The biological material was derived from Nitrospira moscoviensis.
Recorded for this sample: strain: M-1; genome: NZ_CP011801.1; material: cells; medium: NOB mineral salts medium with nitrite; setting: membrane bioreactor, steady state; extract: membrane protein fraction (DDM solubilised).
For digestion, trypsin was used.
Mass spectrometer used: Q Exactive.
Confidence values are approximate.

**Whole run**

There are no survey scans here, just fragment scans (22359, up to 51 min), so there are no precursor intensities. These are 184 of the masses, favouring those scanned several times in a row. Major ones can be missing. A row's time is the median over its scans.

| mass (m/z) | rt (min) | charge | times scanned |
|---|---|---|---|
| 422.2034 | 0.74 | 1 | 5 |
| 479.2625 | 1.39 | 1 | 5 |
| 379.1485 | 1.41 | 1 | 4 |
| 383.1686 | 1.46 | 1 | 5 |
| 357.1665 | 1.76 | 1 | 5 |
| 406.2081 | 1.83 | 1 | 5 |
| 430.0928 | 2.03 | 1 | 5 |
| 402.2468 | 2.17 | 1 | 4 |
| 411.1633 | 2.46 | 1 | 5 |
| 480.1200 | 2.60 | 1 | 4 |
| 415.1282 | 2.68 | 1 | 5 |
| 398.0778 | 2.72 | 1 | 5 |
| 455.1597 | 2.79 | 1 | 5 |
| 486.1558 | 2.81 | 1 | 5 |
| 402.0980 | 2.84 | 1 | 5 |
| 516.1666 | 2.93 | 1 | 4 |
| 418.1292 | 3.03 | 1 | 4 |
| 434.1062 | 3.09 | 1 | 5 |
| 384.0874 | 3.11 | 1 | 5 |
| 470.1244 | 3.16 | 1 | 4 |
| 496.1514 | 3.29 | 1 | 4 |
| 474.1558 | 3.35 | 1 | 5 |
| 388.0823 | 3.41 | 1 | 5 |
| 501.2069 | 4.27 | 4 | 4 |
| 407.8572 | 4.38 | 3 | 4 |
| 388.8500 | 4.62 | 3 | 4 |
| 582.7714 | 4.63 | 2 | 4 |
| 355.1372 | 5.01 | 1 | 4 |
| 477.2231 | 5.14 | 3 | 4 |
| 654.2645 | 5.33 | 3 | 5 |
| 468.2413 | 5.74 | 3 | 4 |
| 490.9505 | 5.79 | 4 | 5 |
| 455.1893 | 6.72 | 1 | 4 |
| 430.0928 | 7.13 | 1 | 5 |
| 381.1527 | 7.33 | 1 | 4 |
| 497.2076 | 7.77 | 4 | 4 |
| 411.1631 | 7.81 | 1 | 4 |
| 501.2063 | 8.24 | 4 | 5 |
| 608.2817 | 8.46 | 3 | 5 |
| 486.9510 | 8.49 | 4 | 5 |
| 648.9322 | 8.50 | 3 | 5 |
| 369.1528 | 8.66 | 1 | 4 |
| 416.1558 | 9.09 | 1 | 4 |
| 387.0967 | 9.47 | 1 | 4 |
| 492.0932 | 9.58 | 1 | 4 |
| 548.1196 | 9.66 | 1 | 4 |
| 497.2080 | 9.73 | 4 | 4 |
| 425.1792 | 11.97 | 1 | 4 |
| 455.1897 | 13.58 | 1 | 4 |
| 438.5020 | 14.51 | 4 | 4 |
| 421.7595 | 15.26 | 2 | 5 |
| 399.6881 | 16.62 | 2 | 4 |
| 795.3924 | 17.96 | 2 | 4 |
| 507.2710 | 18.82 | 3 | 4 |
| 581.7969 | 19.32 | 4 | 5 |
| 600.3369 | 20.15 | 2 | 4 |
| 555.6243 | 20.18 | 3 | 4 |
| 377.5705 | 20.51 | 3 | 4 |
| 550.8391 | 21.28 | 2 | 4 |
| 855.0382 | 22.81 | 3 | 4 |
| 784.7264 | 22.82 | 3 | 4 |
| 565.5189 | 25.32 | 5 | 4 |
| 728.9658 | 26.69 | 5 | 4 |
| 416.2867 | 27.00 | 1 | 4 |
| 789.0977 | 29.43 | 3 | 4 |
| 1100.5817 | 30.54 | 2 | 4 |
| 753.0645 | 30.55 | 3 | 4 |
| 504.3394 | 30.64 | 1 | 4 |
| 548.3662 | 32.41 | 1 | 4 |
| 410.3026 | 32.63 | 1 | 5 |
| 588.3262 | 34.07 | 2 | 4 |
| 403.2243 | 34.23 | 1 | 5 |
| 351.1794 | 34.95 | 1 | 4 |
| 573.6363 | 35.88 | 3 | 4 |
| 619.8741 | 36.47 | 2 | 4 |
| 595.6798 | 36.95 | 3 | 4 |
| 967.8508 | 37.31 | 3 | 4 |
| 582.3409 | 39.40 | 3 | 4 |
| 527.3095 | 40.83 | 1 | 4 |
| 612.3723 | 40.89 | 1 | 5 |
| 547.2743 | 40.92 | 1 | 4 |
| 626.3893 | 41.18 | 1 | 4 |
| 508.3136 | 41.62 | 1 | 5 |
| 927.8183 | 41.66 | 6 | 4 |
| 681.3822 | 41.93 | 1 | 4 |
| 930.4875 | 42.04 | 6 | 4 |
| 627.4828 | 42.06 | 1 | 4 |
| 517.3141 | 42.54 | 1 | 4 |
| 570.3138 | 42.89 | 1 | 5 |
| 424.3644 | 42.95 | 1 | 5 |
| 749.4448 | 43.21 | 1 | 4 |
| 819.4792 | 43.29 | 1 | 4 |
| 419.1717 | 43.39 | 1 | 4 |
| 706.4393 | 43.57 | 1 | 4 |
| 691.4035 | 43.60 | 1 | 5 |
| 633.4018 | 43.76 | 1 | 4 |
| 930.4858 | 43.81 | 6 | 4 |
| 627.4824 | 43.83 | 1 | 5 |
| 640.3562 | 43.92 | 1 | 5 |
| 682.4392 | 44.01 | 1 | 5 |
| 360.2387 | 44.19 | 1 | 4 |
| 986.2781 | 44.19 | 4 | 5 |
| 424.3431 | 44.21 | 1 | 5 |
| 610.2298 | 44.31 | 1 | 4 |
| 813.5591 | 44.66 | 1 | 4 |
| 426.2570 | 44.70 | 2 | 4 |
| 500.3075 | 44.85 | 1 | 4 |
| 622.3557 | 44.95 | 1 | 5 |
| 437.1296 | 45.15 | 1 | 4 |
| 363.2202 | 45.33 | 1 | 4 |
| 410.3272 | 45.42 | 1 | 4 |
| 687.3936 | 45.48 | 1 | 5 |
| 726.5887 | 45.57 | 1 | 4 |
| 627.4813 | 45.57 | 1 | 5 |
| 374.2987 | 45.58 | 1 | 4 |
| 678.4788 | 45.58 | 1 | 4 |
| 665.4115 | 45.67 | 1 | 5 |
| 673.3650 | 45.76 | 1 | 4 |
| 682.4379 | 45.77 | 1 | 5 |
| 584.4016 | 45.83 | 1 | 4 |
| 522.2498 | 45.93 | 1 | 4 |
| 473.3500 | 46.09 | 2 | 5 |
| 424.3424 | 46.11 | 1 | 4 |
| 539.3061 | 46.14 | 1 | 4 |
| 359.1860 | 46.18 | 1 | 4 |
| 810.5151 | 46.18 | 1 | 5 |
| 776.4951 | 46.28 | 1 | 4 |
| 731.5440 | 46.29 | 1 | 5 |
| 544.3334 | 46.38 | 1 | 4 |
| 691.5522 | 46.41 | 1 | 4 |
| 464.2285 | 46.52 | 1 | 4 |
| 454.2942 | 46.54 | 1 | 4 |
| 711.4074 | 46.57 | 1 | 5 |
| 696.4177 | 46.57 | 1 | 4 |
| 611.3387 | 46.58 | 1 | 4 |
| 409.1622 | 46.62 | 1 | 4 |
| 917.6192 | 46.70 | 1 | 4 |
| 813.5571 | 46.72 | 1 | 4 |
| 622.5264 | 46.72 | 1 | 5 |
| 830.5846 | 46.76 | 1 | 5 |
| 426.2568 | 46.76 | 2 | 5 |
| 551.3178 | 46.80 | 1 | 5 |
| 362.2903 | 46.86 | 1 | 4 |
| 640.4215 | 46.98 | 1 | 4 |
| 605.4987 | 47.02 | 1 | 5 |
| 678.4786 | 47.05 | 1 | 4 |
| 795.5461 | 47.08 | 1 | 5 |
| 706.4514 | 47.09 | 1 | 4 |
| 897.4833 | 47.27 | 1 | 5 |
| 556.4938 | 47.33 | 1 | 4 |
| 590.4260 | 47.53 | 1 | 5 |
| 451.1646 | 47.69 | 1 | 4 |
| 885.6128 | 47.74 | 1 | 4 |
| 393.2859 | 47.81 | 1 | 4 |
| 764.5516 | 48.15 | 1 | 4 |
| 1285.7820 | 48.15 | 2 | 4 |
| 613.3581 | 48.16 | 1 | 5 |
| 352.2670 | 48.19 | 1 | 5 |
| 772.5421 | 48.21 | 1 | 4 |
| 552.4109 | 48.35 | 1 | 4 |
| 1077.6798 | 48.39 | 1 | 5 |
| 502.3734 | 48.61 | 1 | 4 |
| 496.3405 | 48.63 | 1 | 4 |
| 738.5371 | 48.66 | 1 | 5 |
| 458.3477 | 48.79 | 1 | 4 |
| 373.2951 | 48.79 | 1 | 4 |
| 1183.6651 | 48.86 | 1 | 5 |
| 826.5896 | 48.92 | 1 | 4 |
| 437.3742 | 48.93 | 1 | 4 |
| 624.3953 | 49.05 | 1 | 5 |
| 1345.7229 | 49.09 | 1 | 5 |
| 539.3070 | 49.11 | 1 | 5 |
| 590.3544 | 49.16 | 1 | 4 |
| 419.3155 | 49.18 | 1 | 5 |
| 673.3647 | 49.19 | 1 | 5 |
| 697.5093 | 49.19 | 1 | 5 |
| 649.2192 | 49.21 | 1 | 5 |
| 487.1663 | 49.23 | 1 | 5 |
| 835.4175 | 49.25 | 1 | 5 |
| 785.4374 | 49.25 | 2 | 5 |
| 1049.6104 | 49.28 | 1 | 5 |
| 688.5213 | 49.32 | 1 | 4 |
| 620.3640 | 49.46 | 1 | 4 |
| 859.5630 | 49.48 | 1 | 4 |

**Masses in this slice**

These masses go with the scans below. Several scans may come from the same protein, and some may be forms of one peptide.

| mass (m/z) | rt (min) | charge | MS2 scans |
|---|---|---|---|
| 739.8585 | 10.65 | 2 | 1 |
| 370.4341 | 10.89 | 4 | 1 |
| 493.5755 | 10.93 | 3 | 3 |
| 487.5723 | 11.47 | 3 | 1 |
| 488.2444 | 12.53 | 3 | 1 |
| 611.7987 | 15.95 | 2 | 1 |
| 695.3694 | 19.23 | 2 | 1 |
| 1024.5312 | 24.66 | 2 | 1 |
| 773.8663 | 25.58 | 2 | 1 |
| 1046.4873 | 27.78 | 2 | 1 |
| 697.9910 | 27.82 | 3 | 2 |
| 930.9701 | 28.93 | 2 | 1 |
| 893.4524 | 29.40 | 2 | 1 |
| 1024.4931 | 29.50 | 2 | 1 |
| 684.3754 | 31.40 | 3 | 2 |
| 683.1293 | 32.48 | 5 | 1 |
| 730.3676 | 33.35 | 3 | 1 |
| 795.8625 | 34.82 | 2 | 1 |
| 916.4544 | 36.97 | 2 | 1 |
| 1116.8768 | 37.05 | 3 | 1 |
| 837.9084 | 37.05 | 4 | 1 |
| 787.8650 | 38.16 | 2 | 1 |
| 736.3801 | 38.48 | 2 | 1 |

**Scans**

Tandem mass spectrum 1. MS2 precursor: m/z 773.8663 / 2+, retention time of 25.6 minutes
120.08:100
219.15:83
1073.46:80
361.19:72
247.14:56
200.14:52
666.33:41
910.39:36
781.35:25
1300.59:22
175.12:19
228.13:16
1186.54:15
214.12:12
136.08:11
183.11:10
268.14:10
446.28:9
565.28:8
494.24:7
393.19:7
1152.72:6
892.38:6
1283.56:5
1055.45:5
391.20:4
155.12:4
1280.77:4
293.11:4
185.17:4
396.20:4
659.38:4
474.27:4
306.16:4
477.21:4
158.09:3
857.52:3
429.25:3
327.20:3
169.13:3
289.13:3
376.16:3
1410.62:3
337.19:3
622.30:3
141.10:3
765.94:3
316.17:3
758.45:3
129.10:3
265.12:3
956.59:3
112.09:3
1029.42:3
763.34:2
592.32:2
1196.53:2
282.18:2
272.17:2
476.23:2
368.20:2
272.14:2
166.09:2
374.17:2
Ranked matches:
1. FVNIYEDTATSMR, 0.99
From: Putative Nitrite oxidoreductase, beta subunit (NITMOv2_4533, A0A0K2GJX9)
Identified fragments: 112.09 [imm. R-NH3] | 120.08 [imm. F] | 136.08 [imm. Y] | 158.09 [y1-NH3] | 175.12 [y1] | 200.14 [internal NI-CO] | 214.12 [internal VN] | 219.15 [a2] | 228.13 [internal NI] | 247.14 [b2] | 265.12 [internal YE-CO] | 289.13 [y2-NH3] | 293.11 [internal YE] | 306.16 [y2] | 327.20 [internal VNI] | 361.19 [b3] | 376.16 [y3-NH3] | 391.20 [internal NIY] | 393.19 [y3] | 446.28 [a4] | 474.27 [b4] | 476.23 [y4-H2O] | 477.21 [y4-NH3] | 494.24 [y4] | 565.28 [y5] | 666.33 [y6] | 763.34 [y7-H2O] | 781.35 [y7] | 892.38 [y8-H2O] | 910.39 [y8] | 1055.45 [y9-H2O] | 1073.46 [y9] | 1186.54 [y10] | 1283.56 [y11-NH3] | 1300.59 [y11]

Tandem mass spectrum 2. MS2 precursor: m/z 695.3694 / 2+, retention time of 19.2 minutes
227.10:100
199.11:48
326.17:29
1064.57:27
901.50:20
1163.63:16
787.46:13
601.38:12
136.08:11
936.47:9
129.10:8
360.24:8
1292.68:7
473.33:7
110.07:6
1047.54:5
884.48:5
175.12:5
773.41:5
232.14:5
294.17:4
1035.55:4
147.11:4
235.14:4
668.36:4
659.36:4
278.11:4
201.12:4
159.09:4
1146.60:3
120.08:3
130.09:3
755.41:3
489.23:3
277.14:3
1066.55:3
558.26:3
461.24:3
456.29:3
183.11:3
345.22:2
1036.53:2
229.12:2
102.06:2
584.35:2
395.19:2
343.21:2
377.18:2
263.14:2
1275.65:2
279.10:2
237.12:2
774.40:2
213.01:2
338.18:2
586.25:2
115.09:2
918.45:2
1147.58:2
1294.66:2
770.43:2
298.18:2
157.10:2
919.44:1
Ranked matches:
1. PEVYNWQLGRK, 0.99
From: Putative Nitrite oxidoreductase, beta subunit (NITMOv2_4533, A0A0K2GJX9)
Identified fragments: 102.06 [imm. E] | 129.10 [y1-H2O] | 130.09 [y1-NH3] | 136.08 [imm. Y] | 147.11 [y1] | 159.09 [imm. W] | 199.11 [a2] | 201.12 [internal EV-CO] | 227.10 [b2] | 229.12 [internal EV] | 235.14 [internal VY-CO] | 263.14 [internal VY] | 278.11 [internal YN] | 298.18 [a3] | 326.17 [b3] | 343.21 [y3-NH3] | 360.24 [y3] | 377.18 [internal VYN] | 456.29 [y4-NH3] | 461.24 [a4] | 489.23 [b4] | 584.35 [y5-NH3] | 586.25 [b5-NH3] | 601.38 [y5] | 770.43 [y6-NH3] | 787.46 [y6] | 884.48 [y7-NH3] | 901.50 [y7] | 1047.54 [y8-NH3] | 1064.57 [y8] | 1146.60 [y9-NH3] | 1163.63 [y9] | 1275.65 [y10-NH3] | 1292.68 [y10]

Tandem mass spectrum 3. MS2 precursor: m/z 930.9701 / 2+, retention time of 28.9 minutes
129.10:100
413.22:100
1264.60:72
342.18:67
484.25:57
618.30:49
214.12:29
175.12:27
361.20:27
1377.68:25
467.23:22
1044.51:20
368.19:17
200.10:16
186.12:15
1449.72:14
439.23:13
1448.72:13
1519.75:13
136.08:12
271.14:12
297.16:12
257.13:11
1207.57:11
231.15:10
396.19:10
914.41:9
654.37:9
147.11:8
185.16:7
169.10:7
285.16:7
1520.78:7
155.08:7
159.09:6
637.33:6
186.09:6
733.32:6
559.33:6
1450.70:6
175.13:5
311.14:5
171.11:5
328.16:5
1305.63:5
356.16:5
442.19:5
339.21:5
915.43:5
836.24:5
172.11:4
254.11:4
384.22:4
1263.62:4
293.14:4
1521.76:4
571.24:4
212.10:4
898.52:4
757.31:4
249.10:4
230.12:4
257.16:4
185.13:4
Ranked matches:
1. (+57.02)-VGQAAIGYIPTDQEWR, 0.70
From: Putative Nitrite oxidoreductase, beta subunit (NITMOv2_4533, A0A0K2GJX9), if the peptide is right
Identified fragments: 129.10 [a1] | 136.08 [imm. Y] | 159.09 [imm. W] | 171.11 [internal IG] | 172.11 [internal QA-CO] | 175.12 [y1] | 185.13 [internal AI] | 186.09 [internal GQ] | 186.12 [a2] | 200.10 [internal QA] | 214.12 [b2] | 257.13 [internal GQA] | 271.14 [internal QAA] | 328.16 [internal GQAA] | 342.18 [b3] | 361.20 [y2] | 384.22 [internal QAAI] | 396.19 [b4-NH3] | 413.22 [b4] | 442.19 [internal PTDQ] | 467.23 [b5-NH3] | 484.25 [b5] | 571.24 [internal PTDQE] | 618.30 [y4] | 637.33 [b7-NH3] | 654.37 [b7] | 733.32 [y5] | 914.41 [y7-NH3] | 1044.51 [y8] | 1207.57 [y9] | 1264.60 [y10] | 1377.68 [y11] | 1448.72 [y12] | 1449.72 [y12 13C] | 1519.75 [y13]

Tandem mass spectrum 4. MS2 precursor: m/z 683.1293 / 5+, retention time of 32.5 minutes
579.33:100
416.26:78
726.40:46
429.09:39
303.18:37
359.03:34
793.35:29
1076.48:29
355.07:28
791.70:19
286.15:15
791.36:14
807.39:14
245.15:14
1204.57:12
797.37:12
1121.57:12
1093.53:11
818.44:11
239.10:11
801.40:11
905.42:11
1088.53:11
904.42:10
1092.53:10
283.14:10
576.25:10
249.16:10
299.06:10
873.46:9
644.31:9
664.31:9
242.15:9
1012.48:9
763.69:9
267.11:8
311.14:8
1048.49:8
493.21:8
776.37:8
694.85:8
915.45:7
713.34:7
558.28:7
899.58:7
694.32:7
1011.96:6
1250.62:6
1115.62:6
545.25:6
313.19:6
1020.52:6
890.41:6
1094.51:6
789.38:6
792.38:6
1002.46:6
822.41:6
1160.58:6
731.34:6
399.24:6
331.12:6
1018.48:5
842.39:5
Ranked matches:
1. TGFSRDEPWKM(+15.99)TGSSLPEHETFFFYLQR isolated at M+2, 0.99
From: Putative Nitrite oxidoreductase, beta subunit (NITMOv2_4533, A0A0K2GJX9)
Identified fragments: 242.15 [internal LQ] | 267.11 [internal EH] | 283.14 [internal FY-CO] | 286.15 [y2-NH3] | 303.18 [y2] | 311.14 [internal FY] | 399.24 [y3-NH3] | 416.26 [y3] | 493.21 [internal PEHE] | 579.33 [y4] | 664.31 [b6] | 726.40 [y5] | 763.69 [b20+++] | 793.35 [b7] | 797.37 [b21+++] | 807.39 [y12++] | 842.39 [b15++] | 873.46 [y6] | 890.41 [b8] | 1011.96 [b18++] | 1020.52 [y7] | 1048.49 [a9] | 1076.48 [b9] | 1094.51 [y18-H2O++] | 1121.57 [y8] | 1204.57 [b10] | 1250.62 [y9]

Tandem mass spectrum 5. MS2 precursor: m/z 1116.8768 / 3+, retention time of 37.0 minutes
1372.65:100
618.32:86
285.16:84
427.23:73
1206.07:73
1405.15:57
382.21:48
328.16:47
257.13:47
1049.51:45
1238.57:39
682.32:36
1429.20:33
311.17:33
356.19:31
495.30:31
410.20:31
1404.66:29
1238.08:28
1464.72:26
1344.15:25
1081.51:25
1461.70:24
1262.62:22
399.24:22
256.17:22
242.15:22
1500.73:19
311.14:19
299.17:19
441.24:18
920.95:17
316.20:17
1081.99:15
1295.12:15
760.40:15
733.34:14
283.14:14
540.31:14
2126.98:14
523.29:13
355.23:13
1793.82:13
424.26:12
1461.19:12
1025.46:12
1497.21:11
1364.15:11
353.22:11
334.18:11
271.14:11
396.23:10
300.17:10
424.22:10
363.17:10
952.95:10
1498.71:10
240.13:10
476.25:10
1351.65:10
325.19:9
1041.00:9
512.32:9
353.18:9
Ranked matches:
1. VGQAAIGYIPTDQ(+0.98)EWRFVNIYEDTATSM(+15.99)R, 0.60
2. VGQAAIGYIPTDQEWRFVN(+0.98)IYEDTATSM(+15.99)R, 0.25
From: Putative Nitrite oxidoreductase, beta subunit (NITMOv2_4533, A0A0K2GJX9)
Identified fragments, assuming the first: 242.15 [internal AIG] | 256.17 [internal AAI] | 257.13 [internal GQA] | 271.14 [internal QAA] | 285.16 [b3] | 328.16 [internal GQAA] | 334.18 [internal IGY] | 356.19 [b4] | 399.24 [a5] | 410.20 [b5-NH3] | 427.23 [b5] | 512.32 [a6] | 523.29 [b6-NH3] | 540.31 [b6] | 618.32 [y6-CH4SO] | 682.32 [y6] | 760.40 [b8] | 920.95 [y15-CH4SO++] | 952.95 [y15++] | 1025.46 [y9-CH4SO] | 1081.99 [y17++] | 1238.57 [y20++] | 1295.12 [y21++] | 1351.65 [y12-CH4SO] | 1405.15 [y23++] | 1461.70 [y24++] | 1497.21 [y25++]

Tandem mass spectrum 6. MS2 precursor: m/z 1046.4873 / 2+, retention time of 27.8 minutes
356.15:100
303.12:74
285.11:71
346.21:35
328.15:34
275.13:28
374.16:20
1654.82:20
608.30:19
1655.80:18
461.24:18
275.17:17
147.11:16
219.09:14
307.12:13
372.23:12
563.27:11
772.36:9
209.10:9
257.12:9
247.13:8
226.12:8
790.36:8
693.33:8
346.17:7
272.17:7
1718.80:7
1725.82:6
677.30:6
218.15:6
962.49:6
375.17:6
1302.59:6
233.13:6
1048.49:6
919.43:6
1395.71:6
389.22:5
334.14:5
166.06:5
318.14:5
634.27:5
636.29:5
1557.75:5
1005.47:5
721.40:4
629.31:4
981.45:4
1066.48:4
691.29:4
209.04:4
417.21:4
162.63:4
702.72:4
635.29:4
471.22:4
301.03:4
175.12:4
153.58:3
Ranked matches:
1. (+27.99)-HHAPYGVFEGM(+15.99)TIFDAGAK, 0.90
From: Putative Nitrite oxidoreductase, beta subunit (NITMOv2_4533, A0A0K2GJX9)
Identified fragments: 147.11 [y1] | 166.06 [b1] | 209.10 [internal HA] | 218.15 [y2] | 275.13 [a2] | 275.17 [y3] | 285.11 [b2-H2O] | 303.12 [b2] | 318.14 [internal PYG] | 346.17 [a3] | 346.21 [y4] | 356.15 [b3-H2O] | 374.16 [b3] | 417.21 [internal PYGV] | 461.24 [y5] | 471.22 [b4] | 608.30 [y6] | 634.27 [b5] | 677.30 [b12-H2O++] | 691.29 [b6] | 693.33 [internal PYGVFE] | 721.40 [y7] | 772.36 [b7-H2O] | 790.36 [b7] | 919.43 [b8-H2O] | 962.49 [y10-CH4SO] | 1066.48 [b9] | 1302.59 [y12] | 1557.75 [y15-CH4SO] | 1718.80 [y16]

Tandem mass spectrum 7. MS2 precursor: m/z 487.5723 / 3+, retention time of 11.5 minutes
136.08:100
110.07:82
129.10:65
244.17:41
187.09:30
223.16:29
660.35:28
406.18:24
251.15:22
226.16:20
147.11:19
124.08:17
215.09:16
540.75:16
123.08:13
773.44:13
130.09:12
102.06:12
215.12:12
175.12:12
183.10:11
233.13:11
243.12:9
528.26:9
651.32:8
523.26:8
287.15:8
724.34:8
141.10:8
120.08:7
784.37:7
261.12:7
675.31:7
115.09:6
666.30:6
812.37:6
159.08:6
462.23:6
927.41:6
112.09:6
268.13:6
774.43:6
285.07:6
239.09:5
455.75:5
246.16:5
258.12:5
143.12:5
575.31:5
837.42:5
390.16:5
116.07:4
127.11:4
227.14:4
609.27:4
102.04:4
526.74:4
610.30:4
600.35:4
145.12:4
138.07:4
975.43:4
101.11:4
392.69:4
Ranked matches: no peptide assigned

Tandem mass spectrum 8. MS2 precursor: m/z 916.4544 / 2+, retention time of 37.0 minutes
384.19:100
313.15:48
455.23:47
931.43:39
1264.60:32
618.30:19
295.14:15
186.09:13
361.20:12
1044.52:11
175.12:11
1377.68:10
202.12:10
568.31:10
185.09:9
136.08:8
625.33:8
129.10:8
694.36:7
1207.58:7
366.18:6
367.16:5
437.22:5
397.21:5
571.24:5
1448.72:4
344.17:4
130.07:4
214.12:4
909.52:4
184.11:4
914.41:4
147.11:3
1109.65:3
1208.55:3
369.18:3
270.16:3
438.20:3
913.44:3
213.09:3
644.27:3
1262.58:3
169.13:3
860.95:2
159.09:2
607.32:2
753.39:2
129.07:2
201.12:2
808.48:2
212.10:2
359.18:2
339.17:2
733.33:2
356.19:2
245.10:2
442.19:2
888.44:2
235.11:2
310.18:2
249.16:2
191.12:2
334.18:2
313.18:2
Ranked matches:
1. (+27.99)-VGQAAIGYIPTDQEWR, 0.85
From: Putative Nitrite oxidoreductase, beta subunit (NITMOv2_4533, A0A0K2GJX9)
Identified fragments: 136.08 [imm. Y] | 159.09 [imm. W] | 175.12 [y1] | 185.09 [b2] | 186.09 [internal GQ] | 295.14 [b3-H2O] | 313.15 [b3] | 334.18 [internal IGY] | 344.17 [y2-NH3] | 356.19 [a4] | 361.20 [y2] | 366.18 [b4-H2O] | 367.16 [b4-NH3] | 384.19 [b4] | 437.22 [b5-H2O] | 438.20 [b5-NH3] | 442.19 [internal PTDQ] | 455.23 [b5] | 568.31 [b6] | 571.24 [internal PTDQE] | 607.32 [b7-H2O] | 618.30 [y4] | 625.33 [b7] | 733.33 [y5] | 914.41 [y7-NH3] | 931.43 [y7] | 1044.52 [y8] | 1207.58 [y9] | 1264.60 [y10] | 1377.68 [y11] | 1448.72 [y12]

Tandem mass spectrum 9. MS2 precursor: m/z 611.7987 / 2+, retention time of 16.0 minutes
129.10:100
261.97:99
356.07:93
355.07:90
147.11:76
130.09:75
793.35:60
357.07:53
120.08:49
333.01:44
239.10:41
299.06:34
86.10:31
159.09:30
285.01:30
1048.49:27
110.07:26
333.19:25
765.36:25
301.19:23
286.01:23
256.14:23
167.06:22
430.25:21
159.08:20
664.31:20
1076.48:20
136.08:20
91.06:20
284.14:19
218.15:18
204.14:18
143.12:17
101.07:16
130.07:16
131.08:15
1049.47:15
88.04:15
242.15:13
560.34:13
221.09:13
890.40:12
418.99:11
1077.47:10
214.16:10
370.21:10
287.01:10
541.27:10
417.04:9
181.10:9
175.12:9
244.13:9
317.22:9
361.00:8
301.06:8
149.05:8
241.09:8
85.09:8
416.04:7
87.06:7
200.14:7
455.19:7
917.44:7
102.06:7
Ranked matches:
1. TGFSRDEPWK, 0.99
From: Putative Nitrite oxidoreductase, beta subunit (NITMOv2_4533, A0A0K2GJX9)
Identified fragments: 88.04 [imm. D] | 102.06 [imm. E] | 120.08 [imm. F] | 129.10 [y1-H2O] | 130.09 [y1-NH3] | 131.08 [a2] | 147.11 [y1] | 159.08 [b2] | 159.09 [imm. W] | 333.19 [y2] | 430.25 [y3] | 541.27 [y4-H2O] | 664.31 [b6] | 765.36 [a7] | 793.35 [b7] | 890.40 [b8] | 917.44 [y7] | 1048.49 [a9] | 1076.48 [b9]

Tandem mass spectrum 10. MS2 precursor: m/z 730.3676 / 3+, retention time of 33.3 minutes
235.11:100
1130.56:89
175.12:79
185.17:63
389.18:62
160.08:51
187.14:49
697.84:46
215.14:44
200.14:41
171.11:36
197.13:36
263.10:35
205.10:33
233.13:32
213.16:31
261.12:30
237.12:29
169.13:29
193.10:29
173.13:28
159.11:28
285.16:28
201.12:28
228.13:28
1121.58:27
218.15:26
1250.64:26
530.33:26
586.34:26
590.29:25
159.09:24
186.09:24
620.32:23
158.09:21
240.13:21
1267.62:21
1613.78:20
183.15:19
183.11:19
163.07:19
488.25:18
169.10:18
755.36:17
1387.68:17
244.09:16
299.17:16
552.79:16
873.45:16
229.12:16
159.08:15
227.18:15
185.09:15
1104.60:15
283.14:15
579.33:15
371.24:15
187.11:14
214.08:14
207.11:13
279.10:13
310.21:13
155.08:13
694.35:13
Ranked matches:
1. MTGSSLPKHETFFFYLQR, 0.85
From: a variant or close relative of Putative Nitrite oxidoreductase, beta subunit (NITMOv2_4533, A0A0K2GJX9)
Identified fragments: 158.09 [y1-NH3] | 175.12 [y1] | 205.10 [a2] | 579.33 [y4] | 694.35 [y10++] | 1121.58 [y8] | 1387.68 [y10]
Probably co-isolated: VANLYDMIHPNALDNMTVR (3+), giving 171.11 [b2] | 285.16 [b3] | 620.32 [y5] | 1130.56 [y10] | 1267.62 [y11]

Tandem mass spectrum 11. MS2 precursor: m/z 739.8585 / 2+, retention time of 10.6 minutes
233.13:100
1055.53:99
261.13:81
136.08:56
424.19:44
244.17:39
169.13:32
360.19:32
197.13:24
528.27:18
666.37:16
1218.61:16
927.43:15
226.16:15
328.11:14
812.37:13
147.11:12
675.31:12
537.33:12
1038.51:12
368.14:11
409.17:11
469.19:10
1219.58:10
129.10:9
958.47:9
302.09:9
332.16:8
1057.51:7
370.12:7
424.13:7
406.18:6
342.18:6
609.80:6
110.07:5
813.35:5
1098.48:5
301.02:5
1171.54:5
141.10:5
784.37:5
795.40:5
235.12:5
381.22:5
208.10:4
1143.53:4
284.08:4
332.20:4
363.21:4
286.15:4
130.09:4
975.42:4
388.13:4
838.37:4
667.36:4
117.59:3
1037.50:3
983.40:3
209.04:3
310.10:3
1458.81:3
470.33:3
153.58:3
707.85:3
Ranked matches:
1. M(+15.99)LYPYEERHPK, 0.99
From: Putative Nitrite oxidoreductase, beta subunit (NITMOv2_4533, A0A0K2GJX9)
Identified fragments: 110.07 [imm. H] | 129.10 [y1-H2O] | 130.09 [y1-NH3] | 136.08 [imm. Y] | 147.11 [y1] | 197.13 [b2-CH4SO] | 226.16 [y2-H2O] | 233.13 [a2] | 235.12 [internal HP] | 244.17 [y2] | 261.13 [b2] | 360.19 [b3-CH4SO] | 363.21 [y3-H2O] | 381.22 [y3] | 406.18 [b3-H2O] | 424.19 [b3] | 528.27 [y8++] | 537.33 [y4] | 609.80 [y9++] | 666.37 [y5] | 675.31 [internal PYEER] | 795.40 [y6] | 812.37 [internal PYEERH] | 813.35 [b6] | 958.47 [y7] | 1038.51 [y8-NH3] | 1055.53 [y8] | 1098.48 [b8] | 1218.61 [y9]

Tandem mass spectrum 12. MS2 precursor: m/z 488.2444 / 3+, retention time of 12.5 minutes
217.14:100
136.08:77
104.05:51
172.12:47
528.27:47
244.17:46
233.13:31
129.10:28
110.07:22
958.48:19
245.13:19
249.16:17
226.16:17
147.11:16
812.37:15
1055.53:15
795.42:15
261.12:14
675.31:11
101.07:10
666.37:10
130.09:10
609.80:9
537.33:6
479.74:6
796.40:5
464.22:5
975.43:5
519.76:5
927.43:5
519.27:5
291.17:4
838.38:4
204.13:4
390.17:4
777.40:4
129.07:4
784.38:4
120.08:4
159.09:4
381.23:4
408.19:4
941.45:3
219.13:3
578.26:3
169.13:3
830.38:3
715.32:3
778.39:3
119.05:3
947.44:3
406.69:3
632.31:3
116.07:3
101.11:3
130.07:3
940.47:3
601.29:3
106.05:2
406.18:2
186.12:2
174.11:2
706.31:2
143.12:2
Compared with scan 11, the neutral mass is about 15.99 Da lighter. Recurring here: that scan's y3, y4, y5, y6, y7, y8, y8++ and y9++. Shifted by that mass: scan 11's b2 to 245.13, b3 to 408.19.
Ranked matches:
1. MLYPYEERHPK, 0.99
From: Putative Nitrite oxidoreductase, beta subunit (NITMOv2_4533, A0A0K2GJX9)
Identified fragments: 101.11 [imm. K] | 104.05 [imm. M] | 110.07 [imm. H] | 129.10 [y1-H2O] | 130.09 [y1-NH3] | 136.08 [imm. Y] | 147.11 [y1] | 217.14 [a2] | 226.16 [y2-H2O] | 233.13 [internal YP-CO] | 244.17 [y2] | 245.13 [b2] | 261.12 [internal YP] | 381.23 [y3] | 390.17 [internal PYE] | 408.19 [b3] | 479.74 [y7++] | 519.27 [y8-H2O++] | 528.27 [y8++] | 537.33 [y4] | 578.26 [internal YEER] | 601.29 [y9-NH3++] | 609.80 [y9++] | 666.37 [y5] | 675.31 [internal PYEER] | 777.40 [y6-H2O] | 778.39 [y6-NH3] | 795.42 [y6] | 812.37 [internal PYEERH] | 940.47 [y7-H2O] | 941.45 [y7-NH3] | 958.48 [y7] | 1055.53 [y8]

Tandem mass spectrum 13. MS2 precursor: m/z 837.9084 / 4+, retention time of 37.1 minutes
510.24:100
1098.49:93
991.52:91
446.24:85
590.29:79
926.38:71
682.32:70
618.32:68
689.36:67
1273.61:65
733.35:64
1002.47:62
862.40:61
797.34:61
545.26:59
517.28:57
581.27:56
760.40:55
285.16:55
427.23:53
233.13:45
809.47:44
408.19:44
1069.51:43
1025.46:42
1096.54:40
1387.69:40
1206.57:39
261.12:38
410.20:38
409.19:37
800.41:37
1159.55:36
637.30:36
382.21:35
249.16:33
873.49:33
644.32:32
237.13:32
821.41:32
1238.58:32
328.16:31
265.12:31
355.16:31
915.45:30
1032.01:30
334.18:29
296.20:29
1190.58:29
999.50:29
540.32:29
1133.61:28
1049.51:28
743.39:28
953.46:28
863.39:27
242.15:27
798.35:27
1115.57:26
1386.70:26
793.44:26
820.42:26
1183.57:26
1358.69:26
Ranked matches:
1. VGQAAIGYIPTDQEWRFVNIYEDTATSM(+15.99)R isolated at M+1, 0.45
2. VGQAAIGYIPTDQEWRFVN(+0.98)IYEDTATSM(+15.99)R, 0.40
From: Putative Nitrite oxidoreductase, beta subunit (NITMOv2_4533, A0A0K2GJX9)
Identified fragments, assuming the first: 242.15 [internal AIG] | 285.16 [b3] | 328.16 [internal GQAA] | 334.18 [internal IGY] | 409.19 [y3] | 410.20 [b5-NH3] | 427.23 [b5] | 446.24 [y4-CH4SO] | 510.24 [y4] | 517.28 [y5-CH4SO] | 540.32 [b6] | 581.27 [y5] | 618.32 [y6-CH4SO] | 682.32 [y6] | 733.35 [y7-CH4SO] | 760.40 [b8] | 862.40 [y8-CH4SO] | 873.49 [b9] | 926.38 [y8] | 1025.46 [y9-CH4SO]

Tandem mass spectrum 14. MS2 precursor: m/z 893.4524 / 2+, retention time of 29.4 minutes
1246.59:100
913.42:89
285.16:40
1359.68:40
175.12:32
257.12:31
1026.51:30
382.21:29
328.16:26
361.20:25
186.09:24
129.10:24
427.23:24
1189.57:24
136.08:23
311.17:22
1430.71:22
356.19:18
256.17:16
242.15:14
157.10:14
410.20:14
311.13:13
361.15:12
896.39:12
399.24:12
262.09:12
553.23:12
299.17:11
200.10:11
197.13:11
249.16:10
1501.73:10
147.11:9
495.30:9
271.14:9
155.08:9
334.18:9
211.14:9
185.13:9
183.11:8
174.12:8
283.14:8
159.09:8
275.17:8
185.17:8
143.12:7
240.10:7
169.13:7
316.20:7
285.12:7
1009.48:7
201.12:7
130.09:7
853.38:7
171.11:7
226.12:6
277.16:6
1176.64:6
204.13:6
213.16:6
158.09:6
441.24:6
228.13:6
Ranked matches:
1. VGQAAIGYIPTD(-18.01)QEWR, 0.60
2. VGQAAIGYIPTDQE(-18.01)WR, 0.15
3. VGQAAIGYIPT(-18.01)DQEWR, 0.10
From: Putative Nitrite oxidoreductase, beta subunit (NITMOv2_4533, A0A0K2GJX9)
Identified fragments, assuming the first: 129.10 [a2] | 136.08 [imm. Y] | 143.12 [internal IG-CO] | 157.10 [b2] | 158.09 [y1-NH3] | 159.09 [imm. W] | 171.11 [internal IG] | 175.12 [y1] | 185.13 [internal AI] | 186.09 [internal GQ] | 200.10 [internal QA] | 211.14 [internal IP] | 242.15 [internal AIG] | 249.16 [internal YI-CO] | 256.17 [internal AAI] | 257.12 [internal GQA] | 271.14 [internal QAA] | 277.16 [internal YI] | 285.16 [b3] | 328.16 [internal GQAA] | 334.18 [internal IGY] | 356.19 [b4] | 361.20 [y2] | 399.24 [a5] | 410.20 [b5-NH3] | 427.23 [b5] | 553.23 [internal PTD(-18.01)QE] | 896.39 [y7-NH3] | 913.42 [y7] | 1009.48 [y8-NH3] | 1026.51 [y8] | 1189.57 [y9] | 1246.59 [y10] | 1359.68 [y11] | 1430.71 [y12] | 1501.73 [y13]

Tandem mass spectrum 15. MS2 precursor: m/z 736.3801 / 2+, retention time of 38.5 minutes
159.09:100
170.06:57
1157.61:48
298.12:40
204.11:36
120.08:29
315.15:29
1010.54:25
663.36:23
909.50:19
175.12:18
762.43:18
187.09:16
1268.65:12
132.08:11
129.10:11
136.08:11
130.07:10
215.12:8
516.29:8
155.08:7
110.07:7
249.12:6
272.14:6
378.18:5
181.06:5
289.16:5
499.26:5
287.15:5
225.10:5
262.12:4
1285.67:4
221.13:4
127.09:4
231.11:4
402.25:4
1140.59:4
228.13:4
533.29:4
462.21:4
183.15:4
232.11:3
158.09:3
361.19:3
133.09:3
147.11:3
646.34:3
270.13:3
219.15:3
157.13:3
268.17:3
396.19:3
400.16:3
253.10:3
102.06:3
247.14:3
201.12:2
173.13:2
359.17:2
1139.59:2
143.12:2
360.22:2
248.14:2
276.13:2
Ranked matches:
1. WQFTFVFNINR, 0.99
From: Putative Nitrite oxidoreductase, beta subunit (NITMOv2_4533, A0A0K2GJX9)
Identified fragments: 120.08 [imm. F] | 158.09 [y1-NH3] | 159.09 [imm. W] | 175.12 [y1] | 219.15 [internal FV-CO] | 221.13 [internal FT-CO] | 228.13 [internal NI] | 231.11 [internal FT-H2O] | 247.14 [internal FV] | 248.14 [internal QF-CO] | 249.12 [internal FT] | 262.12 [internal FN] | 272.14 [y2-NH3] | 276.13 [internal QF] | 287.15 [a2] | 289.16 [y2] | 298.12 [b2-NH3] | 315.15 [b2] | 361.19 [internal VFN] | 378.18 [internal FTF-H2O] | 396.19 [internal FTF] | 402.25 [y3] | 462.21 [b3] | 499.26 [y4-NH3] | 516.29 [y4] | 646.34 [y5-NH3] | 663.36 [y5] | 762.43 [y6] | 909.50 [y7] | 1010.54 [y8] | 1140.59 [y9-NH3] | 1157.61 [y9] | 1268.65 [y10-NH3] | 1285.67 [y10]

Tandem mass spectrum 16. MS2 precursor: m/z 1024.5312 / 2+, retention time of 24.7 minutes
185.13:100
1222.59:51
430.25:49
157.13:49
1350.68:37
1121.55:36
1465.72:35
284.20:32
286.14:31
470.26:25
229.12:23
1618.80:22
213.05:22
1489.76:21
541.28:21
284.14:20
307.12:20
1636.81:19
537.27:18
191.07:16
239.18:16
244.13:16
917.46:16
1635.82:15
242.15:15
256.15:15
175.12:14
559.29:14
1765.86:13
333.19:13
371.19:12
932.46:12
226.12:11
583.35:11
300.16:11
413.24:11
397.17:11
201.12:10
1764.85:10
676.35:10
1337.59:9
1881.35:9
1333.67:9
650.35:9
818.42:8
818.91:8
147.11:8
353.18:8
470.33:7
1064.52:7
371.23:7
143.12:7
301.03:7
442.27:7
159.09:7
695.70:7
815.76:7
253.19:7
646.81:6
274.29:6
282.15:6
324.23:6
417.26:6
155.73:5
Against scan 9, the neutral mass is about 825.46 Da heavier. The peaks in common include that scan's y1, y2, y3 and y7. Shifted by that mass: that scan's b6 to 1489.76 (b14 here), b7 to 1618.80 (b15 here).
Ranked matches:
1. ALVEGIDKTGFSRDEPWK, 0.99
From: Putative Nitrite oxidoreductase, beta subunit (NITMOv2_4533, A0A0K2GJX9)
Identified fragments: 147.11 [y1] | 157.13 [a2] | 159.09 [imm. W] | 185.13 [b2] | 201.12 [internal VE-CO] | 229.12 [internal VE] | 244.13 [internal DK] | 256.15 [internal PW-CO] | 282.15 [internal EGI-H2O] | 284.14 [internal PW] | 284.20 [b3] | 286.14 [internal VEG] | 300.16 [internal EGI] | 333.19 [y2] | 413.24 [b4] | 430.25 [y3] | 442.27 [a5] | 470.26 [b5] | 541.28 [y4-H2O] | 559.29 [y4] | 583.35 [b6] | 818.42 [y14++] | 917.46 [y7] | 932.46 [y16++] | 1064.52 [y8] | 1121.55 [y9] | 1222.59 [y10] | 1333.67 [y11-NH3] | 1350.68 [y11] | 1465.72 [y12] | 1489.76 [b14] | 1618.80 [b15] | 1635.82 [y14] | 1636.81 [y14 13C] | 1764.85 [y15] | 1765.86 [y15 13C]

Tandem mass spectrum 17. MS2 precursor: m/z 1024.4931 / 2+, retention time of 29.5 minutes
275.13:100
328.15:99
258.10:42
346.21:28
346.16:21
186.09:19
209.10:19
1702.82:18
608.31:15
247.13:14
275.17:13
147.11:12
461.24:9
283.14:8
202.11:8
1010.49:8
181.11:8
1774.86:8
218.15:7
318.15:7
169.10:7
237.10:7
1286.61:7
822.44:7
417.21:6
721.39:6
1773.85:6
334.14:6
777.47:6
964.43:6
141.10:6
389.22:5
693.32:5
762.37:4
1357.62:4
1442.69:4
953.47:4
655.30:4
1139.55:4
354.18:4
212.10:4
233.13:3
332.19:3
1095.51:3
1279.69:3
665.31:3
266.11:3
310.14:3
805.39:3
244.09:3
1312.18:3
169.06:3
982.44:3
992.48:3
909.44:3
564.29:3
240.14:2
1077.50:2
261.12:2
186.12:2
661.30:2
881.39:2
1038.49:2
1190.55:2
Compared with scan 6, the neutral mass is about 43.99 Da lighter. Shared peaks include scan 6's y1, y2, y3, y4, y5, y6 and y7.
Ranked matches:
1. HHAPYGVFEGMTIFDAGAK, 0.99
From: Putative Nitrite oxidoreductase, beta subunit (NITMOv2_4533, A0A0K2GJX9)
Identified fragments: 141.10 [internal AP-CO] | 147.11 [y1] | 169.10 [internal AP] | 181.11 [internal HA-CO] | 209.10 [internal HA] | 218.15 [y2] | 233.13 [internal PY-CO] | 244.09 [internal DAG] | 247.13 [a2] | 261.12 [internal PY] | 275.13 [b2] | 275.17 [y3] | 318.15 [internal PYG] | 328.15 [b3-H2O] | 346.16 [b3] | 346.21 [y4] | 417.21 [internal PYGV] | 461.24 [y5] | 564.29 [internal PYGVF] | 608.31 [y6] | 655.30 [b12-H2O++] | 693.32 [internal PYGVFE] | 721.39 [y7] | 762.37 [b7] | 822.44 [y8] | 909.44 [b8] | 953.47 [y9] | 992.48 [y10-H2O] | 1010.49 [y10] | 1038.49 [b9] | 1077.50 [b10-H2O] | 1095.51 [b10] | 1139.55 [y11] | 1286.61 [y12] | 1442.69 [y14] | 1702.82 [y16] | 1773.85 [y17] | 1774.86 [y17 13C]

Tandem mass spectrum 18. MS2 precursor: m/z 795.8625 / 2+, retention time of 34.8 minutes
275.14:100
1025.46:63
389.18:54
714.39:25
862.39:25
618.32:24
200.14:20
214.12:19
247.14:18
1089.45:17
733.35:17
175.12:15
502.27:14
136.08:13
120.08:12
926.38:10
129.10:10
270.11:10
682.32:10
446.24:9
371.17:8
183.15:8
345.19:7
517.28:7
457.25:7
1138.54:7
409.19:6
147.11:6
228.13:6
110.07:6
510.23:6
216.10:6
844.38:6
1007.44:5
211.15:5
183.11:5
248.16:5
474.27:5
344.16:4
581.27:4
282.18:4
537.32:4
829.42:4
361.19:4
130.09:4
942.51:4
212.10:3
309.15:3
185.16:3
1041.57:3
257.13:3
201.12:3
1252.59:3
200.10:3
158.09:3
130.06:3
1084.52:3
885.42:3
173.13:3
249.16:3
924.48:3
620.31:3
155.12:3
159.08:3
Ranked matches:
1. (+27.99)-FVNIYEDTATSM(+15.99)R, 0.85
From: Putative Nitrite oxidoreductase, beta subunit (NITMOv2_4533, A0A0K2GJX9)
Identified fragments: 120.08 [imm. F] | 136.08 [imm. Y] | 158.09 [y1-NH3] | 175.12 [y1] | 200.14 [internal NI-CO] | 214.12 [internal VN] | 228.13 [internal NI] | 247.14 [a2] | 257.13 [b2-H2O] | 275.14 [b2] | 345.19 [y3-CH4SO] | 361.19 [a3] | 371.17 [b3-H2O] | 389.18 [b3] | 409.19 [y3] | 446.24 [y4-CH4SO] | 474.27 [a4] | 502.27 [b4] | 510.23 [y4] | 517.28 [y5-CH4SO] | 581.27 [y5] | 618.32 [y6-CH4SO] | 682.32 [y6] | 733.35 [y7-CH4SO] | 862.39 [y8-CH4SO] | 926.38 [y8] | 1025.46 [y9-CH4SO] | 1089.45 [y9] | 1138.54 [y10-CH4SO] | 1252.59 [y11-CH4SO]

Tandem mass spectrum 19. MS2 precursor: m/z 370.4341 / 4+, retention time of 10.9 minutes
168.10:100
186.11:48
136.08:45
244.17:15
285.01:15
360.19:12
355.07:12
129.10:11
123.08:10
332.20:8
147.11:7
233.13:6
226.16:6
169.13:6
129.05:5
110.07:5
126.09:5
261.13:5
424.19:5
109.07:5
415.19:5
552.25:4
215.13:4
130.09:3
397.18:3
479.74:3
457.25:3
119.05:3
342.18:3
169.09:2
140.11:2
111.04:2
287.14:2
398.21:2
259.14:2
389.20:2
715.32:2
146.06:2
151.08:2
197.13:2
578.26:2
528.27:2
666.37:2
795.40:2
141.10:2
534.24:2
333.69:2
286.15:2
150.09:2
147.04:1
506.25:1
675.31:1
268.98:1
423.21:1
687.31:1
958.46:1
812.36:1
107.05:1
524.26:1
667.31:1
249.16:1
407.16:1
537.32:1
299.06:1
The same neutral mass as scan 11, in a different charge state and at about the same time. Shared peaks include that scan's b3, y1, y2, y4, y5, y6, y7 and y8++.
Ranked matches:
1. M(+15.99)LYPYEERHPK, 0.99
From: Putative Nitrite oxidoreductase, beta subunit (NITMOv2_4533, A0A0K2GJX9)
Identified fragments: 110.07 [imm. H] | 129.10 [y1-H2O] | 130.09 [y1-NH3] | 136.08 [imm. Y] | 147.11 [y1] | 197.13 [b2-CH4SO] | 226.16 [y2-H2O] | 233.13 [a2] | 244.17 [y2] | 261.13 [b2] | 333.69 [y5++] | 360.19 [b3-CH4SO] | 389.20 [y6-H2O++] | 397.18 [internal EER-H2O] | 398.21 [y6++] | 415.19 [internal EER] | 423.21 [internal ERH] | 424.19 [b3] | 457.25 [b4-CH4SO] | 479.74 [y7++] | 528.27 [y8++] | 537.32 [y4] | 552.25 [internal EERH] | 578.26 [internal YEER] | 666.37 [y5] | 675.31 [internal PYEER] | 795.40 [y6] | 812.36 [internal PYEERH] | 958.46 [y7]

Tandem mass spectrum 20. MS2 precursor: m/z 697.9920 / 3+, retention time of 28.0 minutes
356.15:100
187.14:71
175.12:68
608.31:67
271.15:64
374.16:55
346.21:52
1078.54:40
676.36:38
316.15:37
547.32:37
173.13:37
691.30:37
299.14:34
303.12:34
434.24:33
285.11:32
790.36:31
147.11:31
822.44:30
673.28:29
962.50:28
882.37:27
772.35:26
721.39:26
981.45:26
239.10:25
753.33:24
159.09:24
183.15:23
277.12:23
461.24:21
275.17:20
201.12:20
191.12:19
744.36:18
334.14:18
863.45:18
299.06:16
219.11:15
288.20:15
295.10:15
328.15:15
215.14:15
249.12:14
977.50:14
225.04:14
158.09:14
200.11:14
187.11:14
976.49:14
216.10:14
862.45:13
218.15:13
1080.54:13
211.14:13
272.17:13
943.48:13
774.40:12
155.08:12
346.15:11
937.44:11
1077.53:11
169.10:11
Same neutral mass as scan 6, in a different charge state and at about the same time. Shared peaks include that scan's b7, y1, y2, y3, y4, y5, y6 and y7.
Ranked matches:
1. (+27.99)-HHAPYGVFEGM(+15.99)TIFDAGAK, 0.85
From: Putative Nitrite oxidoreductase, beta subunit (NITMOv2_4533, A0A0K2GJX9)
Identified fragments: 147.11 [y1] | 201.12 [y2-NH3] | 218.15 [y2] | 275.17 [y3] | 285.11 [b2-H2O] | 303.12 [b2] | 334.14 [internal FEG] | 346.15 [b6++] | 346.21 [y4] | 356.15 [b3-H2O] | 374.16 [b3] | 461.24 [y5] | 608.31 [y6] | 673.28 [b6-H2O] | 691.30 [b6] | 721.39 [y7] | 772.35 [b7-H2O] | 790.36 [b7] | 822.44 [y8] | 937.44 [b8] | 962.50 [y10-CH4SO]

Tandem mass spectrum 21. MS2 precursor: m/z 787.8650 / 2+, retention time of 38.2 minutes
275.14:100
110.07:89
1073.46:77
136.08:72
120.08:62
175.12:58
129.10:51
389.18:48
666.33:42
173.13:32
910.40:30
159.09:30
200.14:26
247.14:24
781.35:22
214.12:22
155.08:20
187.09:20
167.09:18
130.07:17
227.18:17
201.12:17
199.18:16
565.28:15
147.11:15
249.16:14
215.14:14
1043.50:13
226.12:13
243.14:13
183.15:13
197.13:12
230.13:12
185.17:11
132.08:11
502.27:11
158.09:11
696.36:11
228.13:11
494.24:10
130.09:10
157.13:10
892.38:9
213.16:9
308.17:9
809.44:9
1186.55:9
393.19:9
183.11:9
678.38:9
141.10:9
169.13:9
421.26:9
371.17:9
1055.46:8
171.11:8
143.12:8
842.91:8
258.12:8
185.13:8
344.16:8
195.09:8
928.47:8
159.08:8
Compared with scan 18, the neutral mass is about 15.99 Da lighter. Shared peaks include that scan's b2, b3, b4 and y1. Shifted by that mass: that scan's y3 to 393.19, y4 to 494.24, y5 to 565.28, y6 to 666.33, y8 to 910.40.
Ranked matches:
1. (+27.99)-FVNIYEDTATSMR, 0.80
From: Putative Nitrite oxidoreductase, beta subunit (NITMOv2_4533, A0A0K2GJX9), if the peptide is right
Identified fragments: 120.08 [imm. F] | 136.08 [imm. Y] | 158.09 [y1-NH3] | 175.12 [y1] | 200.14 [internal NI-CO] | 214.12 [internal VN] | 228.13 [internal NI] | 247.14 [a2] | 275.14 [b2] | 371.17 [b3-H2O] | 389.18 [b3] | 393.19 [y3] | 494.24 [y4] | 502.27 [b4] | 565.28 [y5] | 666.33 [y6] | 781.35 [y7] | 892.38 [b7-NH3] | 910.40 [y8] | 1055.46 [y9-H2O] | 1073.46 [y9] | 1186.55 [y10]

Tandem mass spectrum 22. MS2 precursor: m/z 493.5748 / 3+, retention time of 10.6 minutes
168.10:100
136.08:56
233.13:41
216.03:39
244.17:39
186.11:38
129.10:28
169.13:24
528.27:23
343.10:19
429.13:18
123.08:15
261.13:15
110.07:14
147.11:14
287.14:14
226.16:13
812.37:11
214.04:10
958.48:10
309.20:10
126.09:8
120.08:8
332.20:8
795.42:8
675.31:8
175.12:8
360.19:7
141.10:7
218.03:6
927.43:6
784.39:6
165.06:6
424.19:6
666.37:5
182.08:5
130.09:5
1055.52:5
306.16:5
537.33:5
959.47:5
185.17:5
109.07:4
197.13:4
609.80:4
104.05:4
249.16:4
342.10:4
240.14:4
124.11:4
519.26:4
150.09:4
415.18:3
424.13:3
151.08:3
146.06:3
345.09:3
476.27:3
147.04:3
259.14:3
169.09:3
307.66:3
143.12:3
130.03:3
Same neutral mass as scan 11, in a different charge state and at about the same time. Shared peaks include that scan's y2, y4, y5, y6, y7, y8, y8++ and y9++.
Ranked matches:
1. M(+15.99)LYPYEERHPK, 0.99
From: Putative Nitrite oxidoreductase, beta subunit (NITMOv2_4533, A0A0K2GJX9)
Identified fragments: 104.05 [imm. M] | 110.07 [imm. H] | 129.10 [y1-H2O] | 130.09 [y1-NH3] | 136.08 [imm. Y] | 147.11 [y1] | 197.13 [b2-CH4SO] | 226.16 [y2-H2O] | 233.13 [a2] | 244.17 [y2] | 261.13 [b2] | 360.19 [b3-CH4SO] | 424.19 [b3] | 519.26 [y8-H2O++] | 528.27 [y8++] | 537.33 [y4] | 609.80 [y9++] | 666.37 [y5] | 675.31 [internal PYEER] | 795.42 [y6] | 812.37 [internal PYEERH] | 958.48 [y7] | 1055.52 [y8]

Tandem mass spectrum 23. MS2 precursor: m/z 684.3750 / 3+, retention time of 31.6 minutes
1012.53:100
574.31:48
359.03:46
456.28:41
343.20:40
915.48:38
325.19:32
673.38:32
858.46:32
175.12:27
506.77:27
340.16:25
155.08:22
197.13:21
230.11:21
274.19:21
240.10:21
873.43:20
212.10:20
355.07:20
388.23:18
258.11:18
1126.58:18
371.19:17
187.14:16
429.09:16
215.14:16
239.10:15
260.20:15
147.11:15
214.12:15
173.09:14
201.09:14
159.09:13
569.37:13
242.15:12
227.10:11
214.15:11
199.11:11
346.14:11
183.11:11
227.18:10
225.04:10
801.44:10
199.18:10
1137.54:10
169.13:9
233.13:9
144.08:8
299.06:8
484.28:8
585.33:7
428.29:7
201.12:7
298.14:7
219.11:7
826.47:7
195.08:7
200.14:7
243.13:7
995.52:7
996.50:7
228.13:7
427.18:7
Ranked matches:
1. ITQLIEQVNPGGQVWNVR, 0.99
From: Putative Nitrite oxidoreductase, beta subunit (NITMOv2_4533, A0A0K2GJX9)
Identified fragments: 155.08 [internal PG] | 159.09 [imm. W] | 175.12 [y1] | 187.14 [a2] | 197.13 [b2-H2O] | 199.18 [internal LI-CO] | 200.14 [internal QV-CO] | 212.10 [internal NP] | 214.12 [internal VN] | 214.15 [internal QL-CO] | 215.14 [b2] | 227.18 [internal LI] | 228.13 [internal QV] | 230.11 [internal TQ] | 240.10 [internal EQ-H2O] | 242.15 [internal QL] | 243.13 [internal IE] | 258.11 [internal EQ] | 274.19 [y2] | 325.19 [b3-H2O] | 340.16 [internal PGGQ] | 343.20 [b3] | 371.19 [internal IEQ] | 388.23 [y3] | 428.29 [a4] | 456.28 [b4] | 484.28 [internal QLIE] | 506.77 [y9++] | 569.37 [b5] | 574.31 [y4] | 673.38 [y5] | 801.44 [y6] | 826.47 [b7] | 858.46 [y7] | 915.48 [y8] | 995.52 [y9-NH3] | 1012.53 [y9] | 1126.58 [y10]

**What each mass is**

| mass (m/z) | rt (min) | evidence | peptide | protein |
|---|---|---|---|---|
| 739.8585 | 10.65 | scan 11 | M(+15.99)LYPYEERHPK | Putative Nitrite oxidoreductase, beta subunit (A0A0K2GJX9) |
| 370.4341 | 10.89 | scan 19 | M(+15.99)LYPYEERHPK | Putative Nitrite oxidoreductase, beta subunit (A0A0K2GJX9) |
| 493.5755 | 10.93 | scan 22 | M(+15.99)LYPYEERHPK | Putative Nitrite oxidoreductase, beta subunit (A0A0K2GJX9) |
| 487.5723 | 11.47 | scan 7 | no label | - |
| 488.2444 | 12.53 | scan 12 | MLYPYEERHPK | Putative Nitrite oxidoreductase, beta subunit (A0A0K2GJX9) |
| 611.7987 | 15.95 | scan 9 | TGFSRDEPWK | Putative Nitrite oxidoreductase, beta subunit (A0A0K2GJX9) |
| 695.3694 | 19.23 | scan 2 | PEVYNWQLGRK | Putative Nitrite oxidoreductase, beta subunit (A0A0K2GJX9) |
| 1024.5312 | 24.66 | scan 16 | ALVEGIDKTGFSRDEPWK | Putative Nitrite oxidoreductase, beta subunit (A0A0K2GJX9) |
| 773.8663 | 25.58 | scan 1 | FVNIYEDTATSMR | Putative Nitrite oxidoreductase, beta subunit (A0A0K2GJX9) |
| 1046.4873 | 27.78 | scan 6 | (+27.99)-HHAPYGVFEGM(+15.99)TIFDAGAK | Putative Nitrite oxidoreductase, beta subunit (A0A0K2GJX9) |
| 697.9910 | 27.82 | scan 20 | (+27.99)-HHAPYGVFEGM(+15.99)TIFDAGAK | Putative Nitrite oxidoreductase, beta subunit (A0A0K2GJX9) |
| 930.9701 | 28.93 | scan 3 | (+57.02)-VGQAAIGYIPTDQEWR (uncertain) | Putative Nitrite oxidoreductase, beta subunit (A0A0K2GJX9), if the peptide is right |
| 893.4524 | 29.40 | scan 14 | VGQAAIGYIPTD(-18.01)QEWR (site uncertain) | Putative Nitrite oxidoreductase, beta subunit (A0A0K2GJX9) |
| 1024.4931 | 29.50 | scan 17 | HHAPYGVFEGMTIFDAGAK | Putative Nitrite oxidoreductase, beta subunit (A0A0K2GJX9) |
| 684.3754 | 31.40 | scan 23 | ITQLIEQVNPGGQVWNVR | Putative Nitrite oxidoreductase, beta subunit (A0A0K2GJX9) |
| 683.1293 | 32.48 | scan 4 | TGFSRDEPWKM(+15.99)TGSSLPEHETFFFYLQR isolated at M+2 | Putative Nitrite oxidoreductase, beta subunit (A0A0K2GJX9) |
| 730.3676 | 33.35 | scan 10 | MTGSSLPKHETFFFYLQR | a variant or close relative of Putative Nitrite oxidoreductase, beta subunit (A0A0K2GJX9) |
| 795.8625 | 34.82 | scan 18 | (+27.99)-FVNIYEDTATSM(+15.99)R | Putative Nitrite oxidoreductase, beta subunit (A0A0K2GJX9) |
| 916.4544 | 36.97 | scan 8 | (+27.99)-VGQAAIGYIPTDQEWR | Putative Nitrite oxidoreductase, beta subunit (A0A0K2GJX9) |
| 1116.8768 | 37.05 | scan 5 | VGQAAIGYIPTDQ(+0.98)EWRFVNIYEDTATSM(+15.99)R (uncertain) | Putative Nitrite oxidoreductase, beta subunit (A0A0K2GJX9) |
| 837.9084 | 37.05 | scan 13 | VGQAAIGYIPTDQEWRFVNIYEDTATSM(+15.99)R isolated at M+1 (uncertain) | Putative Nitrite oxidoreductase, beta subunit (A0A0K2GJX9) |
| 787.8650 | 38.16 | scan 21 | (+27.99)-FVNIYEDTATSMR (uncertain) | Putative Nitrite oxidoreductase, beta subunit (A0A0K2GJX9), if the peptide is right |
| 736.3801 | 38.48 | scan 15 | WQFTFVFNINR | Putative Nitrite oxidoreductase, beta subunit (A0A0K2GJX9) |

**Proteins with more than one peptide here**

- Scans 1, 2, 4, 5, 6, 8, 9, 10, 11, 12, 13, 14, 15, 16, 17, 18, 19, 20, 22 and 23: 12 peptides of Putative Nitrite oxidoreductase, beta subunit (NITMOv2_4533, A0A0K2GJX9) or of its close relatives. Scans 3 and 21 may belong here too.